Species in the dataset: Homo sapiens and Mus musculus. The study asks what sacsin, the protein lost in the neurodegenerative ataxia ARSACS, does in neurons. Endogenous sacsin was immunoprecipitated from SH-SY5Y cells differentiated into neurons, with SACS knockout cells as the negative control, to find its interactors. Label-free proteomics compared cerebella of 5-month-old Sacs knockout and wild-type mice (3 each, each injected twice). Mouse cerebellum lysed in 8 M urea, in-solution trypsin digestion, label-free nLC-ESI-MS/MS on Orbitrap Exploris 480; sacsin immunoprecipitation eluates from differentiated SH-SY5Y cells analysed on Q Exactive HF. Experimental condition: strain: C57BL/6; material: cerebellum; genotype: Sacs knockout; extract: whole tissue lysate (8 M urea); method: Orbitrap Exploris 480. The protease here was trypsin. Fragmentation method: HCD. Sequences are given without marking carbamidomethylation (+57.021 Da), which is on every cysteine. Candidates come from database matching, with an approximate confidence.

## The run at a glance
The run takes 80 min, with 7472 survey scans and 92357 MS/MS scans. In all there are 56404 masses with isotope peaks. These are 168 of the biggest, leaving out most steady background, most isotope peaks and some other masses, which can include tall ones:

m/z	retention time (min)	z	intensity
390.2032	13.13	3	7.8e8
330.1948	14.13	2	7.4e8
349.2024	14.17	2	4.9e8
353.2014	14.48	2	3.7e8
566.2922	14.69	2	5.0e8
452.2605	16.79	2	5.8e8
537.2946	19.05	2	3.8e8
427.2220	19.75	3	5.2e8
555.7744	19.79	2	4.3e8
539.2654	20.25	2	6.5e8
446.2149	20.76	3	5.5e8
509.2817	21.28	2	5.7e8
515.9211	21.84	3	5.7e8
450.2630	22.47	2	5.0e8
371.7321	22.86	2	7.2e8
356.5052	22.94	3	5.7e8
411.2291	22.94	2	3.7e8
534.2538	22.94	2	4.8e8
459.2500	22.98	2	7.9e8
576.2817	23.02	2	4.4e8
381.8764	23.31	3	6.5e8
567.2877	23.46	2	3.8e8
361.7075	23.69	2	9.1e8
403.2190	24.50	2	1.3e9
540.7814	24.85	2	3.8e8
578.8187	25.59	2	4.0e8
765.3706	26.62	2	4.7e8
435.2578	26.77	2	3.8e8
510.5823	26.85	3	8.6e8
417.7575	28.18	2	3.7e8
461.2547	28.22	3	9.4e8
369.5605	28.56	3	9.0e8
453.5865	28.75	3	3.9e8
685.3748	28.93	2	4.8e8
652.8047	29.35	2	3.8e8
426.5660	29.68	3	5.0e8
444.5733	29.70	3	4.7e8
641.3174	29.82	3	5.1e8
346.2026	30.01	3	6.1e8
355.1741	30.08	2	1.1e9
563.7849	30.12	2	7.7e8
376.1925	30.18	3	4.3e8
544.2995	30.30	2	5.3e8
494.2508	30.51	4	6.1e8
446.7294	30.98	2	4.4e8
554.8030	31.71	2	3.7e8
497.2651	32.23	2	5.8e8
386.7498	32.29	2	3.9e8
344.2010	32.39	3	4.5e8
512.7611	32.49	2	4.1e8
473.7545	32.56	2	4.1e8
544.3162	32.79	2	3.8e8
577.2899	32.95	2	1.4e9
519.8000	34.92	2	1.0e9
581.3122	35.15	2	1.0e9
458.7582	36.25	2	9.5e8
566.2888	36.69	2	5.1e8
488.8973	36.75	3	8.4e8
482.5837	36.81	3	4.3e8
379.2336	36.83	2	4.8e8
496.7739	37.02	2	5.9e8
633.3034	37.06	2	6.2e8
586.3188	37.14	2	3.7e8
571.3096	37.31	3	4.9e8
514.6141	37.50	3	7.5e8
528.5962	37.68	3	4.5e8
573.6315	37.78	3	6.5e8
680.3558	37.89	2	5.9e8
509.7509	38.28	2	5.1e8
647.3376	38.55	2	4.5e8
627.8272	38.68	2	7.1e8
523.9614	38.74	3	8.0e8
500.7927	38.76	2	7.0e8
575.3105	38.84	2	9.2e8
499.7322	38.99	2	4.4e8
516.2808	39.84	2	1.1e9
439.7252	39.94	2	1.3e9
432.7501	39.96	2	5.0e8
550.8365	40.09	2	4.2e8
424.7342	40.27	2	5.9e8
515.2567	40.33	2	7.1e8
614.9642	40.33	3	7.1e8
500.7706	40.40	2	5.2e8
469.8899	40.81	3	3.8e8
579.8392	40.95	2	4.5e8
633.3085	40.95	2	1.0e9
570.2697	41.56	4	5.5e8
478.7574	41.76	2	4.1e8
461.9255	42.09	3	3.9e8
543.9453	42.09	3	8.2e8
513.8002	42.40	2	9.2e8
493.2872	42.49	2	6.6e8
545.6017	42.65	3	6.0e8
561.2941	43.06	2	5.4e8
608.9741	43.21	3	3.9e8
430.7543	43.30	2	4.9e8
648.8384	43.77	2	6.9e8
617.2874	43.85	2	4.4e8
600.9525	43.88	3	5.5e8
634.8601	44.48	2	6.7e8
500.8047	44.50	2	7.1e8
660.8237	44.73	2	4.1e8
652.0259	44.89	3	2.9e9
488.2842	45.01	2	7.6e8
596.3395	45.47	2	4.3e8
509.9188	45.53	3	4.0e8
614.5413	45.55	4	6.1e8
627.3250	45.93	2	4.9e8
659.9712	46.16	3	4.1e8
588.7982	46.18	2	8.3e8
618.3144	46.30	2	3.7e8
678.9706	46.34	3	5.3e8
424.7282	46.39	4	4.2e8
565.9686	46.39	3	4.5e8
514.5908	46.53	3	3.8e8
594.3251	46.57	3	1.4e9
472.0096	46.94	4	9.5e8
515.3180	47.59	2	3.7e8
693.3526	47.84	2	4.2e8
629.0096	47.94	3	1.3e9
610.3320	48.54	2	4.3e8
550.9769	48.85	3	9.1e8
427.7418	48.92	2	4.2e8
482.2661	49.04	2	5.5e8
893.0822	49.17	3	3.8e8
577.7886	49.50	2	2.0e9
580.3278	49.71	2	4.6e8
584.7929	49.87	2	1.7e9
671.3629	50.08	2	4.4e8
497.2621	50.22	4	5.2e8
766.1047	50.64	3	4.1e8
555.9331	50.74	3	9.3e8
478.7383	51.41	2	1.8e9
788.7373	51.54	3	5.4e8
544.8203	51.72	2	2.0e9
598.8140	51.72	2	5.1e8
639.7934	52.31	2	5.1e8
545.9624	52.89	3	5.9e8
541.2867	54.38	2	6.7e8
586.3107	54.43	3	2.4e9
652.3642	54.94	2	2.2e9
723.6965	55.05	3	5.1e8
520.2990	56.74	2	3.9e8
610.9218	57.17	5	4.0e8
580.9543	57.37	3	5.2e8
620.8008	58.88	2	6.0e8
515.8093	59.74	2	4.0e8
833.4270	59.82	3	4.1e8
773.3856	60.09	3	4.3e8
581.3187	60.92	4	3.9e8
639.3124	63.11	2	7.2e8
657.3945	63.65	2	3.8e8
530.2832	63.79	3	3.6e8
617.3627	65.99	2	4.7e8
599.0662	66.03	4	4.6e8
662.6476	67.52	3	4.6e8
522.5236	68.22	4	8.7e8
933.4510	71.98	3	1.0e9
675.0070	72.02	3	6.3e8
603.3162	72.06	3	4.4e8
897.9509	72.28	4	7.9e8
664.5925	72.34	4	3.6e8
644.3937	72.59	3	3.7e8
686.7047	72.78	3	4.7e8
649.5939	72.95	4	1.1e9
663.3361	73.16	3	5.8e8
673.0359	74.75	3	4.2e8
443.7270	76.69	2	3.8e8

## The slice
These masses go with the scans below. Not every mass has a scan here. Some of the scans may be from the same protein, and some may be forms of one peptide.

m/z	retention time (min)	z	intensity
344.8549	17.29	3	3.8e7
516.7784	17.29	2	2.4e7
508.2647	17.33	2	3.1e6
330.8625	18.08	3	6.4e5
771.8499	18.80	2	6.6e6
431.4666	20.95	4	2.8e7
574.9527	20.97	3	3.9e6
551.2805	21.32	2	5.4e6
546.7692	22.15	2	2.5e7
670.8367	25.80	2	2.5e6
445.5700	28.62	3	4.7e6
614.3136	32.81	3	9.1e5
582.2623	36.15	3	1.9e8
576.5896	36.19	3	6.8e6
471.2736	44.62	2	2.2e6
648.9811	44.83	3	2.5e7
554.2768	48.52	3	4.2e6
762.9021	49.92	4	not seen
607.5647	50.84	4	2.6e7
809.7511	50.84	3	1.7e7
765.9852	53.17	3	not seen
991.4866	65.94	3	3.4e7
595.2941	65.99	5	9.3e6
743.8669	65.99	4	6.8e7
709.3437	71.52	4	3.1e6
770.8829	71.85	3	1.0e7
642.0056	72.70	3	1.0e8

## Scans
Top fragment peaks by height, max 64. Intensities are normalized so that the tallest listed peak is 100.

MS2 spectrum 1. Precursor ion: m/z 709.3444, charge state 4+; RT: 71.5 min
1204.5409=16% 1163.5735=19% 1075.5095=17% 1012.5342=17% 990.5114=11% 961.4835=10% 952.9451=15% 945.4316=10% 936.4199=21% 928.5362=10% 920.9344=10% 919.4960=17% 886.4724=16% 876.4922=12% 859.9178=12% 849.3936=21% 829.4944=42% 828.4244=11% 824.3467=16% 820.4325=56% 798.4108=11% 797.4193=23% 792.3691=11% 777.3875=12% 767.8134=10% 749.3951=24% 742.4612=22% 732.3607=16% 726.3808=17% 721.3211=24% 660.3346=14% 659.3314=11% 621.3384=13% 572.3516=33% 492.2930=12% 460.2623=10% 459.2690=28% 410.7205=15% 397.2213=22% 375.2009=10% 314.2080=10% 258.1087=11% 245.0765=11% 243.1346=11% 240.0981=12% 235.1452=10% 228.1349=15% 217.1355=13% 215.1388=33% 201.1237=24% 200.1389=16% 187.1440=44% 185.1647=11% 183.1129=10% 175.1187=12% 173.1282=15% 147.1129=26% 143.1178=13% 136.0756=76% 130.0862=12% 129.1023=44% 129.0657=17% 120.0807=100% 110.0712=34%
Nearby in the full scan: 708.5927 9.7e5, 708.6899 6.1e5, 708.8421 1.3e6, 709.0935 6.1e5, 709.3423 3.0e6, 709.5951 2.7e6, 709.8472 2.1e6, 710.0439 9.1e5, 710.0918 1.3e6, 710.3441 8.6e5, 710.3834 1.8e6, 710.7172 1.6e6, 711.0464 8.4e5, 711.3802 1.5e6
Peak assignments:
129.1023  y1-H2O
130.0862  y1-NH3
147.1129  y1
187.1440  a2
215.1388  b2
314.2080  b3
859.9178  y14^2+
952.9451  y16^2+
Rank 1: TLVMLDEQGEQLERIEEGM[Oxidation]DQINK (uncertain)
Source protein: Synaptosomal-associated protein 25 (Snap25, P60879), if the peptide is right

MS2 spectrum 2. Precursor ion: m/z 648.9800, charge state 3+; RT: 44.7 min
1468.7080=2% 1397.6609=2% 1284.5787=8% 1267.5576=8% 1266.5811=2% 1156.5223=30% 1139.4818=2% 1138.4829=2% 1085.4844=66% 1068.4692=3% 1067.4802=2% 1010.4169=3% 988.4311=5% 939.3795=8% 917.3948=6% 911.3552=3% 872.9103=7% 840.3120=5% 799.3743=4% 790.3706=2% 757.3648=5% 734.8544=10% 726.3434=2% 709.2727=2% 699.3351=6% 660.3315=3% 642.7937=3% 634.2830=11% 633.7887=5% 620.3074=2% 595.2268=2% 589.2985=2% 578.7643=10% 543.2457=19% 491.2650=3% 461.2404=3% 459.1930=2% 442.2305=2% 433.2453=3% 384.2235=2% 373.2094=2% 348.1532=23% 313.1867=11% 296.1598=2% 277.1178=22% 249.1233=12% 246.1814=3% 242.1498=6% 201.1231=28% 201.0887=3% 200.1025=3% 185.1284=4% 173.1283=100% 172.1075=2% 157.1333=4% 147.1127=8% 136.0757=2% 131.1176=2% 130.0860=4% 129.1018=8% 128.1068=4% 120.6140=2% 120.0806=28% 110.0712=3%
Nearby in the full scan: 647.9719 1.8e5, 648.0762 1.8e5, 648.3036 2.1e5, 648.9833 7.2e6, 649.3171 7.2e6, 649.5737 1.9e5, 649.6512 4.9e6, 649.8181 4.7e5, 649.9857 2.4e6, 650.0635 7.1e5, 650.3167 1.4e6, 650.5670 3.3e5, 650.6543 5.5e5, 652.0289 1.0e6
Peak assignments:
110.0712  Imm-H
120.0806  Imm-F
129.1018  y1-H2O
130.0860  y1-NH3
147.1127  y1
157.1333  internal AL-CO
172.1075  internal QA-CO
173.1283  a2
185.1284  internal AL
200.1025  internal QA
201.0887  internal EA
201.1231  b2
242.1498  internal LQ
246.1814  y2
249.1233  internal FE-CO
277.1178  internal FE
313.1867  internal ALQ
348.1532  internal FEA
384.2235  internal ALQA
442.2305  internal EALQ
461.2404  internal FEAL
491.2650  y4
543.2457  y9^2+
578.7643  y10^2+
595.2268  internal PACHE
620.3074  y5
633.7887  y11-H2O^2+
634.2830  y11-NH3^2+
642.7937  y11^2+
699.3351  y12^2+
709.2727  internal PACHEN
726.3434  y13-NH3^2+
734.8544  y13^2+
757.3648  y6
790.3706  y14-H2O^2+
799.3743  y14^2+
872.9103  y15^2+
917.3948  y7
988.4311  y8
1067.4802  y9-H2O
1085.4844  y9
1156.5223  y10
1266.5811  y11-H2O
1267.5576  y11-NH3
1284.5787  y11
1397.6609  y12
1468.7080  y13
Rank 1: TVFEALQAPACHENMVK (secure)
Source protein: AP-2 complex subunit alpha-1 (Ap2a1, P17426)

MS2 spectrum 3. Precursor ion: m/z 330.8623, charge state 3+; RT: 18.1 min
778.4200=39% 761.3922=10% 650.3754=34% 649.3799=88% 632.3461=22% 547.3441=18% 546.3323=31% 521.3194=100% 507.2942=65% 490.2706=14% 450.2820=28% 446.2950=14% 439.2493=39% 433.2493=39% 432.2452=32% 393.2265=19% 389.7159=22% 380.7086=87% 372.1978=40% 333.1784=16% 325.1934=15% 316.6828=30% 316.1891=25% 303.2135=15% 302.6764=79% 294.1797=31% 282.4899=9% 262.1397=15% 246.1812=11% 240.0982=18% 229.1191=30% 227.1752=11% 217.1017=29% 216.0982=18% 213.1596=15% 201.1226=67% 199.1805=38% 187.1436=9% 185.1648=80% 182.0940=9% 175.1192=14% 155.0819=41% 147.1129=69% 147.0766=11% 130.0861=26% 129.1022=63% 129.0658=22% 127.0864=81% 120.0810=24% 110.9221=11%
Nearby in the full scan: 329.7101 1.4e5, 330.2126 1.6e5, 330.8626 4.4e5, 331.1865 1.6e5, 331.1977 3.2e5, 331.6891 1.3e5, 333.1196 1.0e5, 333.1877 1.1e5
Peak assignments:
120.0810  Imm-F
129.1022  y1-H2O
130.0861  y1-NH3
147.1129  y1
185.1648  a2
201.1226  internal VE-CO
213.1596  b2
229.1191  internal VE
303.2135  y2
316.6828  y5-NH3^2+
325.1934  y5^2+
380.7086  y6-H2O^2+
389.7159  y6^2+
439.2493  y7^2+
450.2820  y3
521.3194  y4
632.3461  y5-NH3
649.3799  y5
761.3922  y6-NH3
778.4200  y6
Rank 1: LVEQAFRK (secure)
Source protein: Forkhead box protein K1 (Foxk1, P42128) (or a close relative)

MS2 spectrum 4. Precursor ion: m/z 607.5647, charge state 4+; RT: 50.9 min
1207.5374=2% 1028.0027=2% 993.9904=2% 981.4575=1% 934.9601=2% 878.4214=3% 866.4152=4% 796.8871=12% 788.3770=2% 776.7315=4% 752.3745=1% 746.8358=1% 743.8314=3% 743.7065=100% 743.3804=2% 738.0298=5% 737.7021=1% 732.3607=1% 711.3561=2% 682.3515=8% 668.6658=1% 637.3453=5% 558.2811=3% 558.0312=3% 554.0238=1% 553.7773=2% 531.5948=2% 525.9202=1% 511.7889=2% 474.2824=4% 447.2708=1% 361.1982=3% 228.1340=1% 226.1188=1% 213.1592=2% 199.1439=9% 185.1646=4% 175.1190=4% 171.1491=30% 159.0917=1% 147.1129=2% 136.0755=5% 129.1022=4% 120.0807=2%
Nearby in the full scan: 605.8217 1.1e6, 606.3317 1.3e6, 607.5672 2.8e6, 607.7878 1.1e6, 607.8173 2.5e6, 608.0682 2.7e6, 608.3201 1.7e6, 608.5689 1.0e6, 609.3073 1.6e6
Peak assignments:
136.0755  Imm-Y
159.0917  Imm-W
171.1491  a2
175.1190  y1
199.1439  b2
226.1188  internal PQ
361.1982  y2
474.2824  y3
558.0312  y17^4+
558.2811  y17^4+ iso1
637.3453  y4
668.6658  y15^3+
711.3561  y16^3+
743.7065  y17^3+
752.3745  y5
776.7315  y18^3+
866.4152  y6
993.9904  y15-NH3^2+
1207.5374  y9
Rank 1: VVPQIRIEREPEDNDYLWR (secure)
Source protein: Anion exchange protein (Slc4a4, E9Q8N8)

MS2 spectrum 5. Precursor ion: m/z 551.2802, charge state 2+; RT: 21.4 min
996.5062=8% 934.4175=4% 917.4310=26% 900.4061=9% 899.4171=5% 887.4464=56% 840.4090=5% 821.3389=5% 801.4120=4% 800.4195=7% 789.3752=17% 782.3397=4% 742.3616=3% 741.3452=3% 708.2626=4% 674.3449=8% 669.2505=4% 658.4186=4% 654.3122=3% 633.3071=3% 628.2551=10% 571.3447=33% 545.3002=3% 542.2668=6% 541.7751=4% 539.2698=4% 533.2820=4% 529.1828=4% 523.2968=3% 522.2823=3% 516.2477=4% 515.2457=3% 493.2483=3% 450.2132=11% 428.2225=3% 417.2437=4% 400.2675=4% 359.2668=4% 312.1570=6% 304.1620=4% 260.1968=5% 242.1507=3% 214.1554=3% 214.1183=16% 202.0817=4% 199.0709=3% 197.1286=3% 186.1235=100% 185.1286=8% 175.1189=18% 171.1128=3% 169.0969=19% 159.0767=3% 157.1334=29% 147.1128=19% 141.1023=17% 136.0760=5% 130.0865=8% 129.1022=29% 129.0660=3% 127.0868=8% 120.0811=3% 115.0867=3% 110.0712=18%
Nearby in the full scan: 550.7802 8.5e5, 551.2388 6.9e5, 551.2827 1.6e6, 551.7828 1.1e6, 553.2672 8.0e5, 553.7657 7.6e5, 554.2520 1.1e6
Peak assignments:
157.1334  a2
175.1189  y1
185.1286  b2
304.1620  y2
417.2437  y3
450.2132  y7-H2O^2+
542.2668  precursor-H2O^2+
545.3002  y4
674.3449  y5
789.3752  y6
899.4171  y7-H2O
900.4061  y7-NH3
917.4310  y7
Rank 1: AIQDEQLER (secure)
Source protein: Transmembrane protein 266 (Tmem266, Q8BZB3)

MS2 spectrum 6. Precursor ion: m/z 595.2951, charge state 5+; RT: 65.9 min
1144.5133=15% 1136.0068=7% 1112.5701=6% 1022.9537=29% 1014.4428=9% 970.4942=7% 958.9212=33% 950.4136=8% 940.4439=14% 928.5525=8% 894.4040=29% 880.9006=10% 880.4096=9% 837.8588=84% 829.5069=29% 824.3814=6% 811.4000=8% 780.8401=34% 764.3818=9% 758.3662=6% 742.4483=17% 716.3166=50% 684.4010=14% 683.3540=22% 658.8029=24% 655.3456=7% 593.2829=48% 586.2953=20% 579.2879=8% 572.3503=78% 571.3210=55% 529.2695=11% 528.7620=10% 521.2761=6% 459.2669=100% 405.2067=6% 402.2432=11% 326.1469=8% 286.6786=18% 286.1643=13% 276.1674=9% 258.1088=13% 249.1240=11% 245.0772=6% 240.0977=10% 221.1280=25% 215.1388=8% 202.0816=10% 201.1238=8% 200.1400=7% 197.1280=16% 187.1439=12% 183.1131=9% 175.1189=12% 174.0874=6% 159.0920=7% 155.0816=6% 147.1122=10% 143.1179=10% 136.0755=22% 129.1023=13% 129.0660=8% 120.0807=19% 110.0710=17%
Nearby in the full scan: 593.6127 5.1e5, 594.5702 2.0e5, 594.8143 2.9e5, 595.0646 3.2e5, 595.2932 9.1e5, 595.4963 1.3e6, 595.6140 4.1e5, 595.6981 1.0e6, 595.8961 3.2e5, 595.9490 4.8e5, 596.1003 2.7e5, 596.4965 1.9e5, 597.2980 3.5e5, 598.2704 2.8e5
Peak assignments:
120.0807  b2-NH3^2+
175.1189  y1
183.1131  internal VT-H2O
201.1238  internal VT
240.0977  internal EQ-H2O
245.0772  internal DE
258.1088  internal EQ
286.6786  y5^2+
402.2432  y3
459.2669  y4
528.7620  b9^2+
572.3503  y5
586.2953  b5
593.2829  b10^2+
658.8029  b11^2+
716.3166  b12^2+
780.8401  b13^2+
837.8588  b14^2+
894.4040  b15^2+
928.5525  y9
950.4136  b16-NH3^2+
958.9212  b16^2+
1014.4428  b17-NH3^2+
1022.9537  b17^2+
1136.0068  b20-NH3^2+
1144.5133  b20^2+
Rank 1: RVTNDARENEMDENLEQVSGIIGNLR (secure)
Source protein: Synaptosomal-associated protein 25 (Snap25, P60879)

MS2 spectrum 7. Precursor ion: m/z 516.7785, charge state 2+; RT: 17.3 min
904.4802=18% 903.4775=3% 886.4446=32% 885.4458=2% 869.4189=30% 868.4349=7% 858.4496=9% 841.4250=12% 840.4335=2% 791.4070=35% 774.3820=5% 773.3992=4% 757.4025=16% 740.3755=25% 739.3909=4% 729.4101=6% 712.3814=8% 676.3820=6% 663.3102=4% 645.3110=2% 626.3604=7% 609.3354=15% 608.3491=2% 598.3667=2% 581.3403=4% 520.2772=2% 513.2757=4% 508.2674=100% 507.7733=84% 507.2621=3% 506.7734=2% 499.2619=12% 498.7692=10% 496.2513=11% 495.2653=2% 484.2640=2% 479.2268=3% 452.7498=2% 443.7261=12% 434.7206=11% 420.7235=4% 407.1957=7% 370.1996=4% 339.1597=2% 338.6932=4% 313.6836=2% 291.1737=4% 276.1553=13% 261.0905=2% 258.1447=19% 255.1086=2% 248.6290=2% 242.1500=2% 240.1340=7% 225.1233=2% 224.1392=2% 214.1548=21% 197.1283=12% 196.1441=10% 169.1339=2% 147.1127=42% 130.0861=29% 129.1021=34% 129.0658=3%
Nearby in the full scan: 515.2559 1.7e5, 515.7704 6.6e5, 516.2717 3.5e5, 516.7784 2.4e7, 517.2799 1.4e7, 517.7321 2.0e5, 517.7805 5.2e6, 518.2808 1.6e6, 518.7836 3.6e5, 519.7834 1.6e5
Peak assignments:
129.1021  y1-H2O
130.0861  y1-NH3
147.1127  y1
214.1548  a2
224.1392  b2-H2O
225.1233  b2-NH3
242.1500  b2
248.6290  b4-NH3^2+
258.1447  y2-H2O
261.0905  internal ME
276.1553  y2
313.6836  b5^2+
338.6932  y5^2+
370.1996  b6-H2O^2+
407.1957  y3
434.7206  b7-H2O^2+
443.7261  b7^2+
452.7498  y7^2+
495.2653  b4-H2O
496.2513  b4-NH3
507.7733  precursor-H2O^2+
508.2674  precursor-NH3^2+
513.2757  b4
520.2772  y4
598.3667  a5
608.3491  b5-H2O
609.3354  b5-NH3
626.3604  b5
676.3820  y5
729.4101  a6
739.3909  b6-H2O
740.3755  b6-NH3
757.4025  b6
773.3992  y6-H2O
774.3820  y6-NH3
791.4070  y6
858.4496  a7
868.4349  b7-H2O
869.4189  b7-NH3
886.4446  b7
Rank 1: QIDRIMEK (secure)
Source protein: Synaptosomal-associated protein 25 (Snap25, P60879)

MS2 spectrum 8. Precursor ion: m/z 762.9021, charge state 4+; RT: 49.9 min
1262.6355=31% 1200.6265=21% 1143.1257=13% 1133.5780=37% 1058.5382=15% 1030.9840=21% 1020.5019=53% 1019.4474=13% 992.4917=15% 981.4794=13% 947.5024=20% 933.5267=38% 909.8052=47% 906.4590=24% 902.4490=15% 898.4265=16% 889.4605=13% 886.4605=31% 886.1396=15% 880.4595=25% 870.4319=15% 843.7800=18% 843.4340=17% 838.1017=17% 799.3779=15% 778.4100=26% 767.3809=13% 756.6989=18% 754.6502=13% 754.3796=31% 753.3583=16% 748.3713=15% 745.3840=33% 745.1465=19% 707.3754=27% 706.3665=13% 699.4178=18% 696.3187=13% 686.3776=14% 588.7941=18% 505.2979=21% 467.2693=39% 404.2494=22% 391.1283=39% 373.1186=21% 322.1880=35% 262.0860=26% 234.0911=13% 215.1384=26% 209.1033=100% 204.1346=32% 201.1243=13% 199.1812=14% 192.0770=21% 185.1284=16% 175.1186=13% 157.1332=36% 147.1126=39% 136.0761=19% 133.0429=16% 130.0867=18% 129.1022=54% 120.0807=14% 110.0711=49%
Peak assignments:
110.0711  Imm-H
175.1186  y1
209.1033  b2
322.1880  b3
467.2693  y8^2+
588.7941  b11^2+
686.3776  y19^3+
699.4178  y6
745.1465  y27^4+
843.4340  y23^3+
886.1396  y24^3+
902.4490  b17^2+
909.8052  y25^3+
933.5267  y8
947.5024  y26^3+
992.4917  b9
1058.5382  b20^2+
1143.1257  y21^2+
1200.6265  y22^2+
Rank 1: AHLAQQDLDLAAEREAALQAPHVLSQPR (probable)
Source protein: Transmembrane protein 266 (Tmem266, Q8BZB3)

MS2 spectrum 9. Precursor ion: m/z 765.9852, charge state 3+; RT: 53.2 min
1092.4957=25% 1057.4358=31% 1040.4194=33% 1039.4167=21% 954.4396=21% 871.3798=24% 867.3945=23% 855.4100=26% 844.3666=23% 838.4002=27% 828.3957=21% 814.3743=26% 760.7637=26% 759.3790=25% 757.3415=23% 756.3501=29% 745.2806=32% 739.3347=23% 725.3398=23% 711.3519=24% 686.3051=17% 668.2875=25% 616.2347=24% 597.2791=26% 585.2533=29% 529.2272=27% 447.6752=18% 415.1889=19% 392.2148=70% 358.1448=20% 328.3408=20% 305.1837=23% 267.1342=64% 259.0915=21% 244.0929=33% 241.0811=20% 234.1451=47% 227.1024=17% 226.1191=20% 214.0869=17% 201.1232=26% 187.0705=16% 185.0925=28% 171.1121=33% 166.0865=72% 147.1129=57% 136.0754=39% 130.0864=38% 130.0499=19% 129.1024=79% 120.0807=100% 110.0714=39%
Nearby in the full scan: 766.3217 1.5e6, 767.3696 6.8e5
Peak assignments: -
Rank 1: not identified

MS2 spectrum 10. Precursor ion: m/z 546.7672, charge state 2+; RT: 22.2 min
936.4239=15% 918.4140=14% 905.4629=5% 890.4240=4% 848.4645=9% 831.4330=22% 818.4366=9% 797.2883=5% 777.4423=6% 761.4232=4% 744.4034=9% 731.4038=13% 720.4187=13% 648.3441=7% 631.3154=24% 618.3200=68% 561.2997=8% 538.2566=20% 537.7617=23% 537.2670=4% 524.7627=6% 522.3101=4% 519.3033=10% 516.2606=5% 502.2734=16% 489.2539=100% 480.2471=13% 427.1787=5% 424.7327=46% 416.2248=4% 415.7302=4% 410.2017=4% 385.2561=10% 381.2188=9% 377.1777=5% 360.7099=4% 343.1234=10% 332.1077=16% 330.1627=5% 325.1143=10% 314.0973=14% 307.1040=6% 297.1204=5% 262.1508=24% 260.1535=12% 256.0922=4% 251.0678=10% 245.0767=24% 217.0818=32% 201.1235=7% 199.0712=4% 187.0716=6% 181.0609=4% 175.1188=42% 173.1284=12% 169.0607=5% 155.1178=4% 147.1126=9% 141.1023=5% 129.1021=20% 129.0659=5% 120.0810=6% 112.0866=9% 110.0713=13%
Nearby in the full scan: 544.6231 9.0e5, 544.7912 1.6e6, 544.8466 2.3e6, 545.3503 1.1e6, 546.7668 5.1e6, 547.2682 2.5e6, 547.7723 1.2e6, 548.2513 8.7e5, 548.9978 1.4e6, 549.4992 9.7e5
Peak assignments:
112.0866  Imm-R-NH3
173.1284  internal SL-CO
175.1188  y1
201.1235  internal SL
217.0818  a2
245.0767  b2
260.1535  y4^2+
314.0973  b3-H2O
332.1077  b3
381.2188  y6^2+
415.7302  y7-H2O^2+
416.2248  y7-NH3^2+
424.7327  y7^2+
427.1787  b4-H2O
480.2471  y8-H2O^2+
489.2539  y8^2+
502.2734  y4-NH3
519.3033  y4
537.7617  precursor-H2O^2+
538.2566  precursor-NH3^2+
631.3154  y5-NH3
648.3441  y5
744.4034  y6-NH3
761.4232  y6
831.4330  y7-NH3
848.4645  y7
890.4240  a8
918.4140  b8
Rank 1: DESLESTRR (secure)
Source protein: Synaptosomal-associated protein 25 (Snap25, P60879) (or a close relative)

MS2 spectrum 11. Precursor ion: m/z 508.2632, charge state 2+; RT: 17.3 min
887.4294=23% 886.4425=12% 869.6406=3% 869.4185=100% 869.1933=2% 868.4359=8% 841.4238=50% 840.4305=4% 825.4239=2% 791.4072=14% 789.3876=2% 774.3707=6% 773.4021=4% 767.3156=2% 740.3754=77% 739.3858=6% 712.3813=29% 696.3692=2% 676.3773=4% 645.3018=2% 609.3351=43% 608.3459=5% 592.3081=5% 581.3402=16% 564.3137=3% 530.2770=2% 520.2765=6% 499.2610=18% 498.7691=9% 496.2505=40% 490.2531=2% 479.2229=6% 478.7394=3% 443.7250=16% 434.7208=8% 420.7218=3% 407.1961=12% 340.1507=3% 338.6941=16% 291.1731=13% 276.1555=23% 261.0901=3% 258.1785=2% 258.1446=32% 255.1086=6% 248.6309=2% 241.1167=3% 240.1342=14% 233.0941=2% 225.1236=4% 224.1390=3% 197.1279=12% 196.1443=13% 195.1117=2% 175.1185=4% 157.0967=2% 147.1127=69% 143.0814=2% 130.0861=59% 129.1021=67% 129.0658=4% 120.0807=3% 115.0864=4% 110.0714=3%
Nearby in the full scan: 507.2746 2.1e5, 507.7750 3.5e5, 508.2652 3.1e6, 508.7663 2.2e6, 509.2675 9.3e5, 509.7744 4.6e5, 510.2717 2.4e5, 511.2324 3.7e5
Relative to scan 7, the neutral mass is about 17.03 Da lighter. The peaks in common include that scan's y1, y2, y3, y4, y5, y5^2+ and y6. Moved by the same mass: scan 7's b2 to 225.1236, b4 to 496.2505, b5 to 609.3351, b6 to 740.3754, b7 to 869.4185.
Peak assignments:
129.1021  y1-H2O
130.0861  y1-NH3
147.1127  y1
197.1279  a2
225.1236  b2
233.0941  internal ME-CO
248.6309  b4^2+
258.1446  y2-H2O
261.0901  internal ME
276.1555  y2
338.6941  y5^2+
340.1507  b3
407.1961  y3
479.2229  b4-NH3
496.2505  b4
499.2610  precursor-H2O^2+
520.2765  y4
530.2770  internal RIME
581.3402  a5
592.3081  b5-NH3
609.3351  b5
676.3773  y5
712.3813  a6
740.3754  b6
773.4021  y6-H2O
791.4072  y6
841.4238  a7
869.4185  b7
Rank 1: [Gln->pyro-Glu]-QIDRIMEK (secure)
Source protein: Synaptosomal-associated protein 25 (Snap25, P60879)

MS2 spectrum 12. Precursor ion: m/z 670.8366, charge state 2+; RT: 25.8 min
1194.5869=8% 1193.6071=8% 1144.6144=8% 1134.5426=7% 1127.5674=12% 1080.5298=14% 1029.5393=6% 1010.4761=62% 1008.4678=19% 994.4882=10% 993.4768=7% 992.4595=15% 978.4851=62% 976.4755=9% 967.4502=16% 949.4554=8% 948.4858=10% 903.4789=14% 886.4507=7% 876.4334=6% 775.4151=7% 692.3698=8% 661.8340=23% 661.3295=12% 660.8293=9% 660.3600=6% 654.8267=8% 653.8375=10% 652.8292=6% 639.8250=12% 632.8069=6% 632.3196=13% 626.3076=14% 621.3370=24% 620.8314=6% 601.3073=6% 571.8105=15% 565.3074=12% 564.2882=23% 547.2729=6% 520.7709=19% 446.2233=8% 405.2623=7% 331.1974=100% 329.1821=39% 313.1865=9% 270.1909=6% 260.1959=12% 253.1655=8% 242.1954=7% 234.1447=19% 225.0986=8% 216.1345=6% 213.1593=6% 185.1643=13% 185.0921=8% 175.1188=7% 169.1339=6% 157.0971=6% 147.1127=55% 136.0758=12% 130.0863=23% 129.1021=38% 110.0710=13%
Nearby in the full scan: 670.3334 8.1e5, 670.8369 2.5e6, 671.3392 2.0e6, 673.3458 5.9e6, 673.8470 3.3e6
Peak assignments:
129.1021  y1-H2O
130.0863  y1-NH3
136.0758  Imm-Y
147.1127  y1
216.1345  y2-H2O
234.1447  y2
313.1865  y3-H2O
331.1974  y3
446.2233  y4
547.2729  y5
660.3600  y6
660.8293  precursor-H2O^2+
661.3295  precursor-H2O^2+ iso1
661.8340  precursor-H2O^2+ iso2
876.4334  y8
1008.4678  b8
Rank 1: IWYESLTDPSK with an M+2 precursor (secure)
Source protein: Heat shock protein HSP 90-alpha A2 (HSP90AA2P, Q14568, Homo sapiens)

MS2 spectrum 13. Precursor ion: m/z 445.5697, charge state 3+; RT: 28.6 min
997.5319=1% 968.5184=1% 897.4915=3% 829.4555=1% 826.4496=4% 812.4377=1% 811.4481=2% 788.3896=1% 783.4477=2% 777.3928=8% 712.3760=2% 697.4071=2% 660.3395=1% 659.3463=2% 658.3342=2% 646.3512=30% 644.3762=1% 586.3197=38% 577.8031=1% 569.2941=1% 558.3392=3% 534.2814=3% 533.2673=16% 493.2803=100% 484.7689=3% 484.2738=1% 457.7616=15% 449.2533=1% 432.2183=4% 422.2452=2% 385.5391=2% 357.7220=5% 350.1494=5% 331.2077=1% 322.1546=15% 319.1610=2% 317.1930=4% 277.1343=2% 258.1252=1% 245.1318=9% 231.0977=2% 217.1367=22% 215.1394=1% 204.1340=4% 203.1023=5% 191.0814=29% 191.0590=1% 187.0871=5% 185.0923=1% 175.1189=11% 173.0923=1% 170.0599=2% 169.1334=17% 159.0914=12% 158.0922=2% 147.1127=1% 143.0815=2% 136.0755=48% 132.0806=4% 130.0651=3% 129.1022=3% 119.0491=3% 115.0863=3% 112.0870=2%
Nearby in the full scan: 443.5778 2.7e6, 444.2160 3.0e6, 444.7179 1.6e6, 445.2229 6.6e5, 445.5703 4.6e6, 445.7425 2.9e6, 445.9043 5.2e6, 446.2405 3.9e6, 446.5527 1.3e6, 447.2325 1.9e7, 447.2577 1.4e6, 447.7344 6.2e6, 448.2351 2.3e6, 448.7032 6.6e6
Peak assignments:
112.0870  Imm-R-NH3
115.0863  internal AA-CO
136.0755  Imm-Y
143.0815  internal AA
158.0922  y1-NH3
159.0914  Imm-W
175.1189  y1
258.1252  internal WA
322.1546  a2
331.2077  y3
350.1494  b2
357.7220  y6^2+
422.2452  y7^2+
449.2533  y8-NH3^2+
457.7616  y8^2+
484.2738  y9-H2O^2+
484.7689  y9-NH3^2+
493.2803  y9^2+
558.3392  y5
577.8031  y10-NH3^2+
586.3197  y10^2+
697.4071  y6-NH3
826.4496  y7-NH3
897.4915  y8-NH3
968.5184  y9-NH3
Rank 1: YWAAERVQGVR (secure)
Source protein: Secernin-3 (Scrn3, Q3TMH2)
Likely co-fragmented peptide: LMITDAAR [z=2] - b2 245.1318, y3 317.1930, y4 432.2183, y5 533.2673, y6 646.3512, y7 777.3928

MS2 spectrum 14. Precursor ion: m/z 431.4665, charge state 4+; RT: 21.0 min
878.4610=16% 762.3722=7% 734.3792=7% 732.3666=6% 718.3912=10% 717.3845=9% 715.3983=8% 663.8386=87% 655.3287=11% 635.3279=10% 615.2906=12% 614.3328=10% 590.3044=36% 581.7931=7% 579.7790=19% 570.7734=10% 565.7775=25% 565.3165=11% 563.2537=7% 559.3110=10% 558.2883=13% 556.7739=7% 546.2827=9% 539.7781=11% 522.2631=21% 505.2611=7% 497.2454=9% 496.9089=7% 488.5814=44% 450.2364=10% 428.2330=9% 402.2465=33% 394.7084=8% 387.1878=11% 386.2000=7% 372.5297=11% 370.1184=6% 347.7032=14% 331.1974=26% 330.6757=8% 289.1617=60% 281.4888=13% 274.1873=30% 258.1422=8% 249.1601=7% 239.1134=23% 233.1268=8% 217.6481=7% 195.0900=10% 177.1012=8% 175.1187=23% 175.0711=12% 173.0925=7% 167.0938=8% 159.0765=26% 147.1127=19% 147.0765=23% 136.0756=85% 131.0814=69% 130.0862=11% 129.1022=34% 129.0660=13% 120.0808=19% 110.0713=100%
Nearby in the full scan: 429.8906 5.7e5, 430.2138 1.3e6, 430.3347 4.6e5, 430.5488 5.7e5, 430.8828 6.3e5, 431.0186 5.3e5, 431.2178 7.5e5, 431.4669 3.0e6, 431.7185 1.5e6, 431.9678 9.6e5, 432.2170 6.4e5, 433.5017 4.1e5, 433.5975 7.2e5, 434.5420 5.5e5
Peak assignments:
110.0713  Imm-H
120.0808  Imm-F
131.0814  a2
136.0756  Imm-Y
159.0765  b2
173.0925  internal AT
175.1187  y1
239.1134  internal TH
289.1617  y3
402.2465  y4
488.5814  y12^3+
522.2631  y13^3+
539.7781  y9^2+
570.7734  b10-H2O^2+
579.7790  b10^2+
581.7931  y10-NH3^2+
590.3044  y10^2+
655.3287  y11-NH3^2+
663.8386  y11^2+
732.3666  y12^2+
Rank 1: SATHFTGRYHYLGGR (secure)
Source protein: NAD(P)H-hydrate epimerase (Naxe, Q8K4Z3)

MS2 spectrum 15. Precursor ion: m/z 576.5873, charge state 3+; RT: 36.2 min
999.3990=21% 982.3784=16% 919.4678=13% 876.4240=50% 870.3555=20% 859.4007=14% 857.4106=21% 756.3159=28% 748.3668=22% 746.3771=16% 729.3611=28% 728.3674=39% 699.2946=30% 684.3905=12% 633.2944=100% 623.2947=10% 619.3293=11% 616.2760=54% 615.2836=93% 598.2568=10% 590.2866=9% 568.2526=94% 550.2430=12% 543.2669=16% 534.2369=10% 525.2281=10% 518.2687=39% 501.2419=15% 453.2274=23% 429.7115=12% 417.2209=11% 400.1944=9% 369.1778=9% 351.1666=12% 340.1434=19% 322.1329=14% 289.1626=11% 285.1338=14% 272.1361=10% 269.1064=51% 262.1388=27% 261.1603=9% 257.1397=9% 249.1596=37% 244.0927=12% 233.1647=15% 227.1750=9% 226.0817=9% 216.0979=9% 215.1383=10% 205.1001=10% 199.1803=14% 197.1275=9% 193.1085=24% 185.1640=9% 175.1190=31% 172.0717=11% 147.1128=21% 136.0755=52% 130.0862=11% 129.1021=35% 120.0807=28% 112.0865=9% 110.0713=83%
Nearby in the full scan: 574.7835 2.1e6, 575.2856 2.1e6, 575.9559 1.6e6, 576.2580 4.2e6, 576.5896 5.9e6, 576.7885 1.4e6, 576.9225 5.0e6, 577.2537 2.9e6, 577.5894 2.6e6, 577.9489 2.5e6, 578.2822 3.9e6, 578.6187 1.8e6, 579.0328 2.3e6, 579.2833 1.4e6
Peak assignments: -
Rank 1: none found

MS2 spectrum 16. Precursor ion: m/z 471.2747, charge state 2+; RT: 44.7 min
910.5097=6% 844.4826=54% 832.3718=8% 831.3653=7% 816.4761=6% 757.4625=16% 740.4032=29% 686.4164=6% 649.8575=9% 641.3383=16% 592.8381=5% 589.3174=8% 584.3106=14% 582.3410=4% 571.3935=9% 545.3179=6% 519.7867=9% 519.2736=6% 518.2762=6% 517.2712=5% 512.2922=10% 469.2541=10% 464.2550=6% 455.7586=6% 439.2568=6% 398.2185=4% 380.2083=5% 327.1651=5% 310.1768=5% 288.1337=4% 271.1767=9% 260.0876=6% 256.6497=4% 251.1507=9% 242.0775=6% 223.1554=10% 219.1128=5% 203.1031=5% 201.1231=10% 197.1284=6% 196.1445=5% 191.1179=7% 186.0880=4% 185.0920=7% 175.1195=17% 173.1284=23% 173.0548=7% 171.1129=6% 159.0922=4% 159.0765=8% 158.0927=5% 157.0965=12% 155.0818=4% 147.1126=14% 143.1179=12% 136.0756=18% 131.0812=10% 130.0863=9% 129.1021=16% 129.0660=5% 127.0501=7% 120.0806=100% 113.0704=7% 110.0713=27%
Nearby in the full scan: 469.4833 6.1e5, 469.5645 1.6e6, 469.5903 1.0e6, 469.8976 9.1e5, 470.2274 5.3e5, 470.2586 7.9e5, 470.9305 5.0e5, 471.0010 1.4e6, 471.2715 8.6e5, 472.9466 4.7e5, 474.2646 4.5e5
Peak assignments:
157.0965  a2
158.0927  y1-NH3
175.1195  y1
185.0920  b2
271.1767  y2-NH3
571.3935  y5
686.4164  y6
757.4625  y7
844.4826  y8
Rank 1: PSADLLGLR (favoured); else PSIDQILR (outside chance)
The fragments do not clearly separate these candidates.
Source protein: AP-2 complex subunit alpha-1 (Ap2a1, P17426), if the peptide is right

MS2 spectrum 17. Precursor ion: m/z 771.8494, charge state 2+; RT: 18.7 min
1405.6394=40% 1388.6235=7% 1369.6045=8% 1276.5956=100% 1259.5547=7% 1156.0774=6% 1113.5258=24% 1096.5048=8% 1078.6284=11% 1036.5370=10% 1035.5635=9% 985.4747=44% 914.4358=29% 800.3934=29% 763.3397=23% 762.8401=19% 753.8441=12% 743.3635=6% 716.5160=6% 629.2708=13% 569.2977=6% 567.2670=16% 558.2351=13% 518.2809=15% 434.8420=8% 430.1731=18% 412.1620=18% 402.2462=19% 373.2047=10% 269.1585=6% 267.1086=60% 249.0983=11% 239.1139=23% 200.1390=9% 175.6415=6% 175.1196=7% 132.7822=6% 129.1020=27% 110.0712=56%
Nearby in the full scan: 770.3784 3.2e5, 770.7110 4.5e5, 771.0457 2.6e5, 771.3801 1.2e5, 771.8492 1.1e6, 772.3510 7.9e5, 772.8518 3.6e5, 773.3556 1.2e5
Peak assignments:
110.0712  Imm-H
175.1196  y1
239.1139  a2
249.0983  b2-H2O
267.1086  b2
402.2462  y3
412.1620  b3-H2O
430.1731  b3
558.2351  b4
629.2708  b5
743.3635  y6
762.8401  precursor-H2O^2+
763.3397  precursor-NH3^2+
800.3934  y7
914.4358  y8
985.4747  y9
1096.5048  y10-NH3
1113.5258  y10
1276.5956  y11
1388.6235  y12-NH3
1405.6394  y12
Rank 1: HEYQANGPEDLNR (secure)
Source protein: Destrin (Dstn, Q9R0P5)

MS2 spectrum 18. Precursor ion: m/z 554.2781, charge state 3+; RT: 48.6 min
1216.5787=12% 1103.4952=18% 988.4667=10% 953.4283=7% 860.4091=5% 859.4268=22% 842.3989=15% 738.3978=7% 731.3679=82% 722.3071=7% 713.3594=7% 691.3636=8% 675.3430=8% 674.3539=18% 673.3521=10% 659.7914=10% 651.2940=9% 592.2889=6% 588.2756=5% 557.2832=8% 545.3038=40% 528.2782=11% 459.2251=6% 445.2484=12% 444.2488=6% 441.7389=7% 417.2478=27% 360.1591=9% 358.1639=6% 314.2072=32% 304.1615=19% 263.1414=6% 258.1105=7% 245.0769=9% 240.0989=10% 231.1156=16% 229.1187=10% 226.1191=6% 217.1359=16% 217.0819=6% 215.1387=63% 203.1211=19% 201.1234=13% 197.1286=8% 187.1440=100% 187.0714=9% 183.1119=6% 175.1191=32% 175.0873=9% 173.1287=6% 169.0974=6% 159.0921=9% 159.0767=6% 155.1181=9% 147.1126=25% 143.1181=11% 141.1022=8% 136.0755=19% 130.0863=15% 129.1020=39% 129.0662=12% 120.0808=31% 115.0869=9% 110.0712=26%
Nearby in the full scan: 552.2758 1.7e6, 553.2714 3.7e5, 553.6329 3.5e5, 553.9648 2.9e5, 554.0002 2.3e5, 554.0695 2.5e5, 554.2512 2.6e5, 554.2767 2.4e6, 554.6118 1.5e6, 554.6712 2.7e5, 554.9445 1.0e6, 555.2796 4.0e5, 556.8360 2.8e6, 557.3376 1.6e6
Peak assignments:
159.0767  internal GE-CO
175.1191  y1
187.0714  internal GE
187.1440  a2
197.1286  b2-H2O
201.1234  internal LD-CO
203.1211  internal VM-CO
215.1387  b2
217.0819  internal DE-CO
229.1187  internal LD
231.1156  internal VM
240.0989  internal EQ-H2O
245.0769  internal DE
258.1105  internal EQ
304.1615  y2
314.2072  b3
360.1591  internal MLD
417.2478  y3
445.2484  b4
459.2251  internal VMLD
528.2782  y4-NH3
545.3038  y4
673.3521  b6
713.3594  y6-H2O
731.3679  y6
842.3989  y7-NH3
859.4268  y7
988.4667  y8
1103.4952  y9
1216.5787  y10
Rank 1: TLVMLDEQGEQLER (secure)
Source protein: Synaptosomal-associated protein 25 (Snap25, P60879)

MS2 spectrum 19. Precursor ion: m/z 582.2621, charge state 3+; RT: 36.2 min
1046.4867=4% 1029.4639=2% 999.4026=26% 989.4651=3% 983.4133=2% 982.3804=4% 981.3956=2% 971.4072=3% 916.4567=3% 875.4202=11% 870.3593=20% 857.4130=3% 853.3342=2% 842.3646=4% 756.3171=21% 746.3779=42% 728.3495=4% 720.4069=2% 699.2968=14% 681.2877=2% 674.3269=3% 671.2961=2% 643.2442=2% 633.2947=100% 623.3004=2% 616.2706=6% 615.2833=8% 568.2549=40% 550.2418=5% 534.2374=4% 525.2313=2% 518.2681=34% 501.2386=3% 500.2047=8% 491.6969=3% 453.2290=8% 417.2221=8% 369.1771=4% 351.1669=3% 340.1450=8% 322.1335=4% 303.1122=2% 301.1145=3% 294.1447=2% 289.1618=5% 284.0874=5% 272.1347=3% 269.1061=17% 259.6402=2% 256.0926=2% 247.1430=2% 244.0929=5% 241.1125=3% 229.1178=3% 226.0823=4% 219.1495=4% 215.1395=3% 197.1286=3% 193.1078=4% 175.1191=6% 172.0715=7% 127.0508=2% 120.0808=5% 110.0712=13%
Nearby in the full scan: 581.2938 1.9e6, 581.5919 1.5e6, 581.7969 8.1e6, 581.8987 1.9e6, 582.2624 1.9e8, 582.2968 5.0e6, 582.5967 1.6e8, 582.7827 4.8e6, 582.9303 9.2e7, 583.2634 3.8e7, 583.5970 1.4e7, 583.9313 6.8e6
Peak assignments:
110.0712  Imm-H
172.0715  internal GN
175.1191  y1
226.0823  internal NE-H2O
229.1178  internal LD
241.1125  a2
244.0929  internal NE
259.6402  y4^2+
269.1061  b2
272.1347  y2-NH3
289.1618  y2
301.1145  internal GNE
303.1122  internal MGN
322.1335  b3-H2O
340.1450  b3
417.2221  y3
453.2290  b4
491.6969  b9-NH3^2+
500.2047  b9^2+
501.2386  y4-NH3
518.2681  y4
550.2418  b5-H2O
568.2549  b5
615.2833  y5-H2O
616.2706  y5-NH3
633.2947  y5
671.2961  a6
681.2877  b6-H2O
699.2968  b6
746.3779  y6
756.3171  b7
842.3646  a8
853.3342  b8-NH3
857.4130  y7-H2O
870.3593  b8
875.4202  y7
971.4072  a9
981.3956  b9-H2O
982.3804  b9-NH3
989.4651  y8
999.4026  b9
1029.4639  y9-NH3
1046.4867  y9
Rank 1: HMALDMGNEIDTQNR (secure)
Source protein: Synaptosomal-associated protein 25 (Snap25, P60879)

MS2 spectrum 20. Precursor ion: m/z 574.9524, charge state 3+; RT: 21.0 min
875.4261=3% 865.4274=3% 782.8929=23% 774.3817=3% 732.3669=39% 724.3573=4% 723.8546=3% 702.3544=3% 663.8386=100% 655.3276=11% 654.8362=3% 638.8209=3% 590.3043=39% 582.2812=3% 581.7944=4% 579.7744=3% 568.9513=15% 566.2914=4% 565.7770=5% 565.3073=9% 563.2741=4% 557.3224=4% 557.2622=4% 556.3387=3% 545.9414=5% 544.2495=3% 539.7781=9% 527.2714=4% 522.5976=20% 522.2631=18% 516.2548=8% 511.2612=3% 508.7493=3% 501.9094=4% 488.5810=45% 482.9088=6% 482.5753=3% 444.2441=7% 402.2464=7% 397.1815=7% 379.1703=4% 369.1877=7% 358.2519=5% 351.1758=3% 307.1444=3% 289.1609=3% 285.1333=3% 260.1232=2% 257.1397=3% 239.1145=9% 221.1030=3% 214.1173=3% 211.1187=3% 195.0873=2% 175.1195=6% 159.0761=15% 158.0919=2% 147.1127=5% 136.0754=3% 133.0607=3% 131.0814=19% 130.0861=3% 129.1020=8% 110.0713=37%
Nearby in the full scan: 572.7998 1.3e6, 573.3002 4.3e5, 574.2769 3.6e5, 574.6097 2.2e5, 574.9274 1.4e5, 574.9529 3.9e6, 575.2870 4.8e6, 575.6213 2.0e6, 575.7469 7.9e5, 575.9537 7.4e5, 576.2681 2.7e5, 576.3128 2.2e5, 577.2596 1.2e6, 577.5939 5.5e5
Same neutral mass as scan 14, in a different charge state and at about the same time. Recurring here: that scan's y3, y4, y9^2+, y10^2+, y11^2+, y12^2+, y12^3+ and y13^3+.
Peak assignments:
110.0713  Imm-H
131.0814  a2
136.0754  Imm-Y
158.0919  y1-NH3
159.0761  b2
175.1195  y1
211.1187  internal TH-CO
221.1030  internal TH-H2O
239.1145  internal TH
257.1397  internal HF-CO
260.1232  b3
285.1333  internal HF
289.1609  y3
369.1877  a4
379.1703  b4-H2O
397.1815  b4
402.2464  y4
488.5810  y12^3+
516.2548  a5
522.2631  y13^3+
522.5976  y13^3+ iso1
539.7781  y9^2+
544.2495  b5
545.9414  y14^3+
565.3073  y5
568.9513  precursor-H2O^3+
579.7744  b10^2+
581.7944  y10-NH3^2+
590.3043  y10^2+
654.8362  y11-H2O^2+
655.3276  y11-NH3^2+
663.8386  y11^2+
723.8546  y12-NH3^2+
724.3573  y12-NH3^2+ iso1
732.3669  y12^2+
774.3817  y13-NH3^2+
782.8929  y13^2+
865.4274  y7
Rank 1: SATHFTGRYHYLGGR (secure)
Source protein: NAD(P)H-hydrate epimerase (Naxe, Q8K4Z3)

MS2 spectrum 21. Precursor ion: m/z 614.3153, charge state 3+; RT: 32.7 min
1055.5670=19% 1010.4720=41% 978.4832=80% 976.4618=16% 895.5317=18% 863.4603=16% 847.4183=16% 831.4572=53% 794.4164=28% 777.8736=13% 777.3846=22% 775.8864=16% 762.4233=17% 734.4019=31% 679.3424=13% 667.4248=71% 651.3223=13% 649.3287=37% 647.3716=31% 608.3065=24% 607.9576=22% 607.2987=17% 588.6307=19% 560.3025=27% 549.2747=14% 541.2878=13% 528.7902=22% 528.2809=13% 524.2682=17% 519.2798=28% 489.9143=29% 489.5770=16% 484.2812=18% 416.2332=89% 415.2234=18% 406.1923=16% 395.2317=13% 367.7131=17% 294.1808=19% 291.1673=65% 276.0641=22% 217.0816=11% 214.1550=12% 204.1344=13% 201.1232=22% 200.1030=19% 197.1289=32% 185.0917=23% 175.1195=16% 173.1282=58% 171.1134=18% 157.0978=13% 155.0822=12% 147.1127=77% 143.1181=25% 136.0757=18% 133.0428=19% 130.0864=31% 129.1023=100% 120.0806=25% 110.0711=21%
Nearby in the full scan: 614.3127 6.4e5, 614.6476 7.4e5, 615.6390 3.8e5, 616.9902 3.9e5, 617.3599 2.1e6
Peak assignments:
129.1023  y1-H2O
130.0864  y1-NH3
136.0757  Imm-Y
147.1127  y1
204.1344  y2
291.1673  y3
406.1923  y4
416.2332  y8^2+
519.2798  y5
524.2682  y10^2+
647.3716  y6
734.4019  y7
831.4572  y8
Rank 1: IWYESLTDPSKLDSGK with an M+2 precursor (secure)
Source protein: Heat shock protein HSP 90-alpha A2 (HSP90AA2P, Q14568, Homo sapiens)

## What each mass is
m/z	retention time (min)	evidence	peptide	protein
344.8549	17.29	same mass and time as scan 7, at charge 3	QIDRIMEK	Snap25
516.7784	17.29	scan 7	QIDRIMEK	Snap25
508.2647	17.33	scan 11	[Gln->pyro-Glu]-QIDRIMEK	Snap25
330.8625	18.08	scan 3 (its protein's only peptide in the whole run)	LVEQAFRK	Foxk1 (or a close relative) (rests on one peptide)
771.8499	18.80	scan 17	HEYQANGPEDLNR	Dstn
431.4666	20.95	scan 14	SATHFTGRYHYLGGR	Naxe
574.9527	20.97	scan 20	SATHFTGRYHYLGGR	Naxe
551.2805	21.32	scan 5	AIQDEQLER	Tmem266
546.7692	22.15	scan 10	DESLESTRR	Snap25 (or a close relative)
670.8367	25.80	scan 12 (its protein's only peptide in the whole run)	IWYESLTDPSK with an M+2 precursor	HSP90AA2P (rests on one peptide)
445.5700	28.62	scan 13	YWAAERVQGVR	Scrn3
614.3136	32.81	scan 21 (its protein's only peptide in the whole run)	IWYESLTDPSKLDSGK with an M+2 precursor	HSP90AA2P (rests on one peptide)
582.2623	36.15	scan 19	HMALDMGNEIDTQNR	Snap25
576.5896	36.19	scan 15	no label	-
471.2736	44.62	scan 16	PSADLLGLR (uncertain)	Ap2a1, if the peptide is right
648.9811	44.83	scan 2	TVFEALQAPACHENMVK	Ap2a1
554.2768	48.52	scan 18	TLVMLDEQGEQLER	Snap25
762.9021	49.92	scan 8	AHLAQQDLDLAAEREAALQAPHVLSQPR	Tmem266
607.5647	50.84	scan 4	VVPQIRIEREPEDNDYLWR	Slc4a4
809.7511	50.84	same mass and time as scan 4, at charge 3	VVPQIRIEREPEDNDYLWR	Slc4a4
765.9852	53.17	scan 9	no label	-
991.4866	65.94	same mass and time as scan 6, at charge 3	RVTNDARENEMDENLEQVSGIIGNLR	Snap25
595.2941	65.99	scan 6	RVTNDARENEMDENLEQVSGIIGNLR	Snap25
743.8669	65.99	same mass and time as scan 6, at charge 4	RVTNDARENEMDENLEQVSGIIGNLR	Snap25
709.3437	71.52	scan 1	TLVMLDEQGEQLERIEEGM[Oxidation]DQINK (uncertain)	Snap25, if the peptide is right
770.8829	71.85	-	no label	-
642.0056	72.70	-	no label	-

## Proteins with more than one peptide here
- Scans 5 and 8: 2 peptides of Transmembrane protein 266 (Tmem266, Q8BZB3). These scans cover residues 239-247 and 264-291 of its 538 residues.
- Scans 6, 7, 10, 11, 18 and 19: 5 peptides of Synaptosomal-associated protein 25 (Snap25, P60879). These scans cover residues 23-31, 46-59 and 136-184 of its 206 residues. 1 of the peptides could also come from a close relative. Scan 1 may belong here too.
- Scans 12 and 21: 2 peptides of Heat shock protein HSP 90-alpha A2 (HSP90AA2P, Q14568, Homo sapiens). These scans cover residues 59-74 of its 343 residues.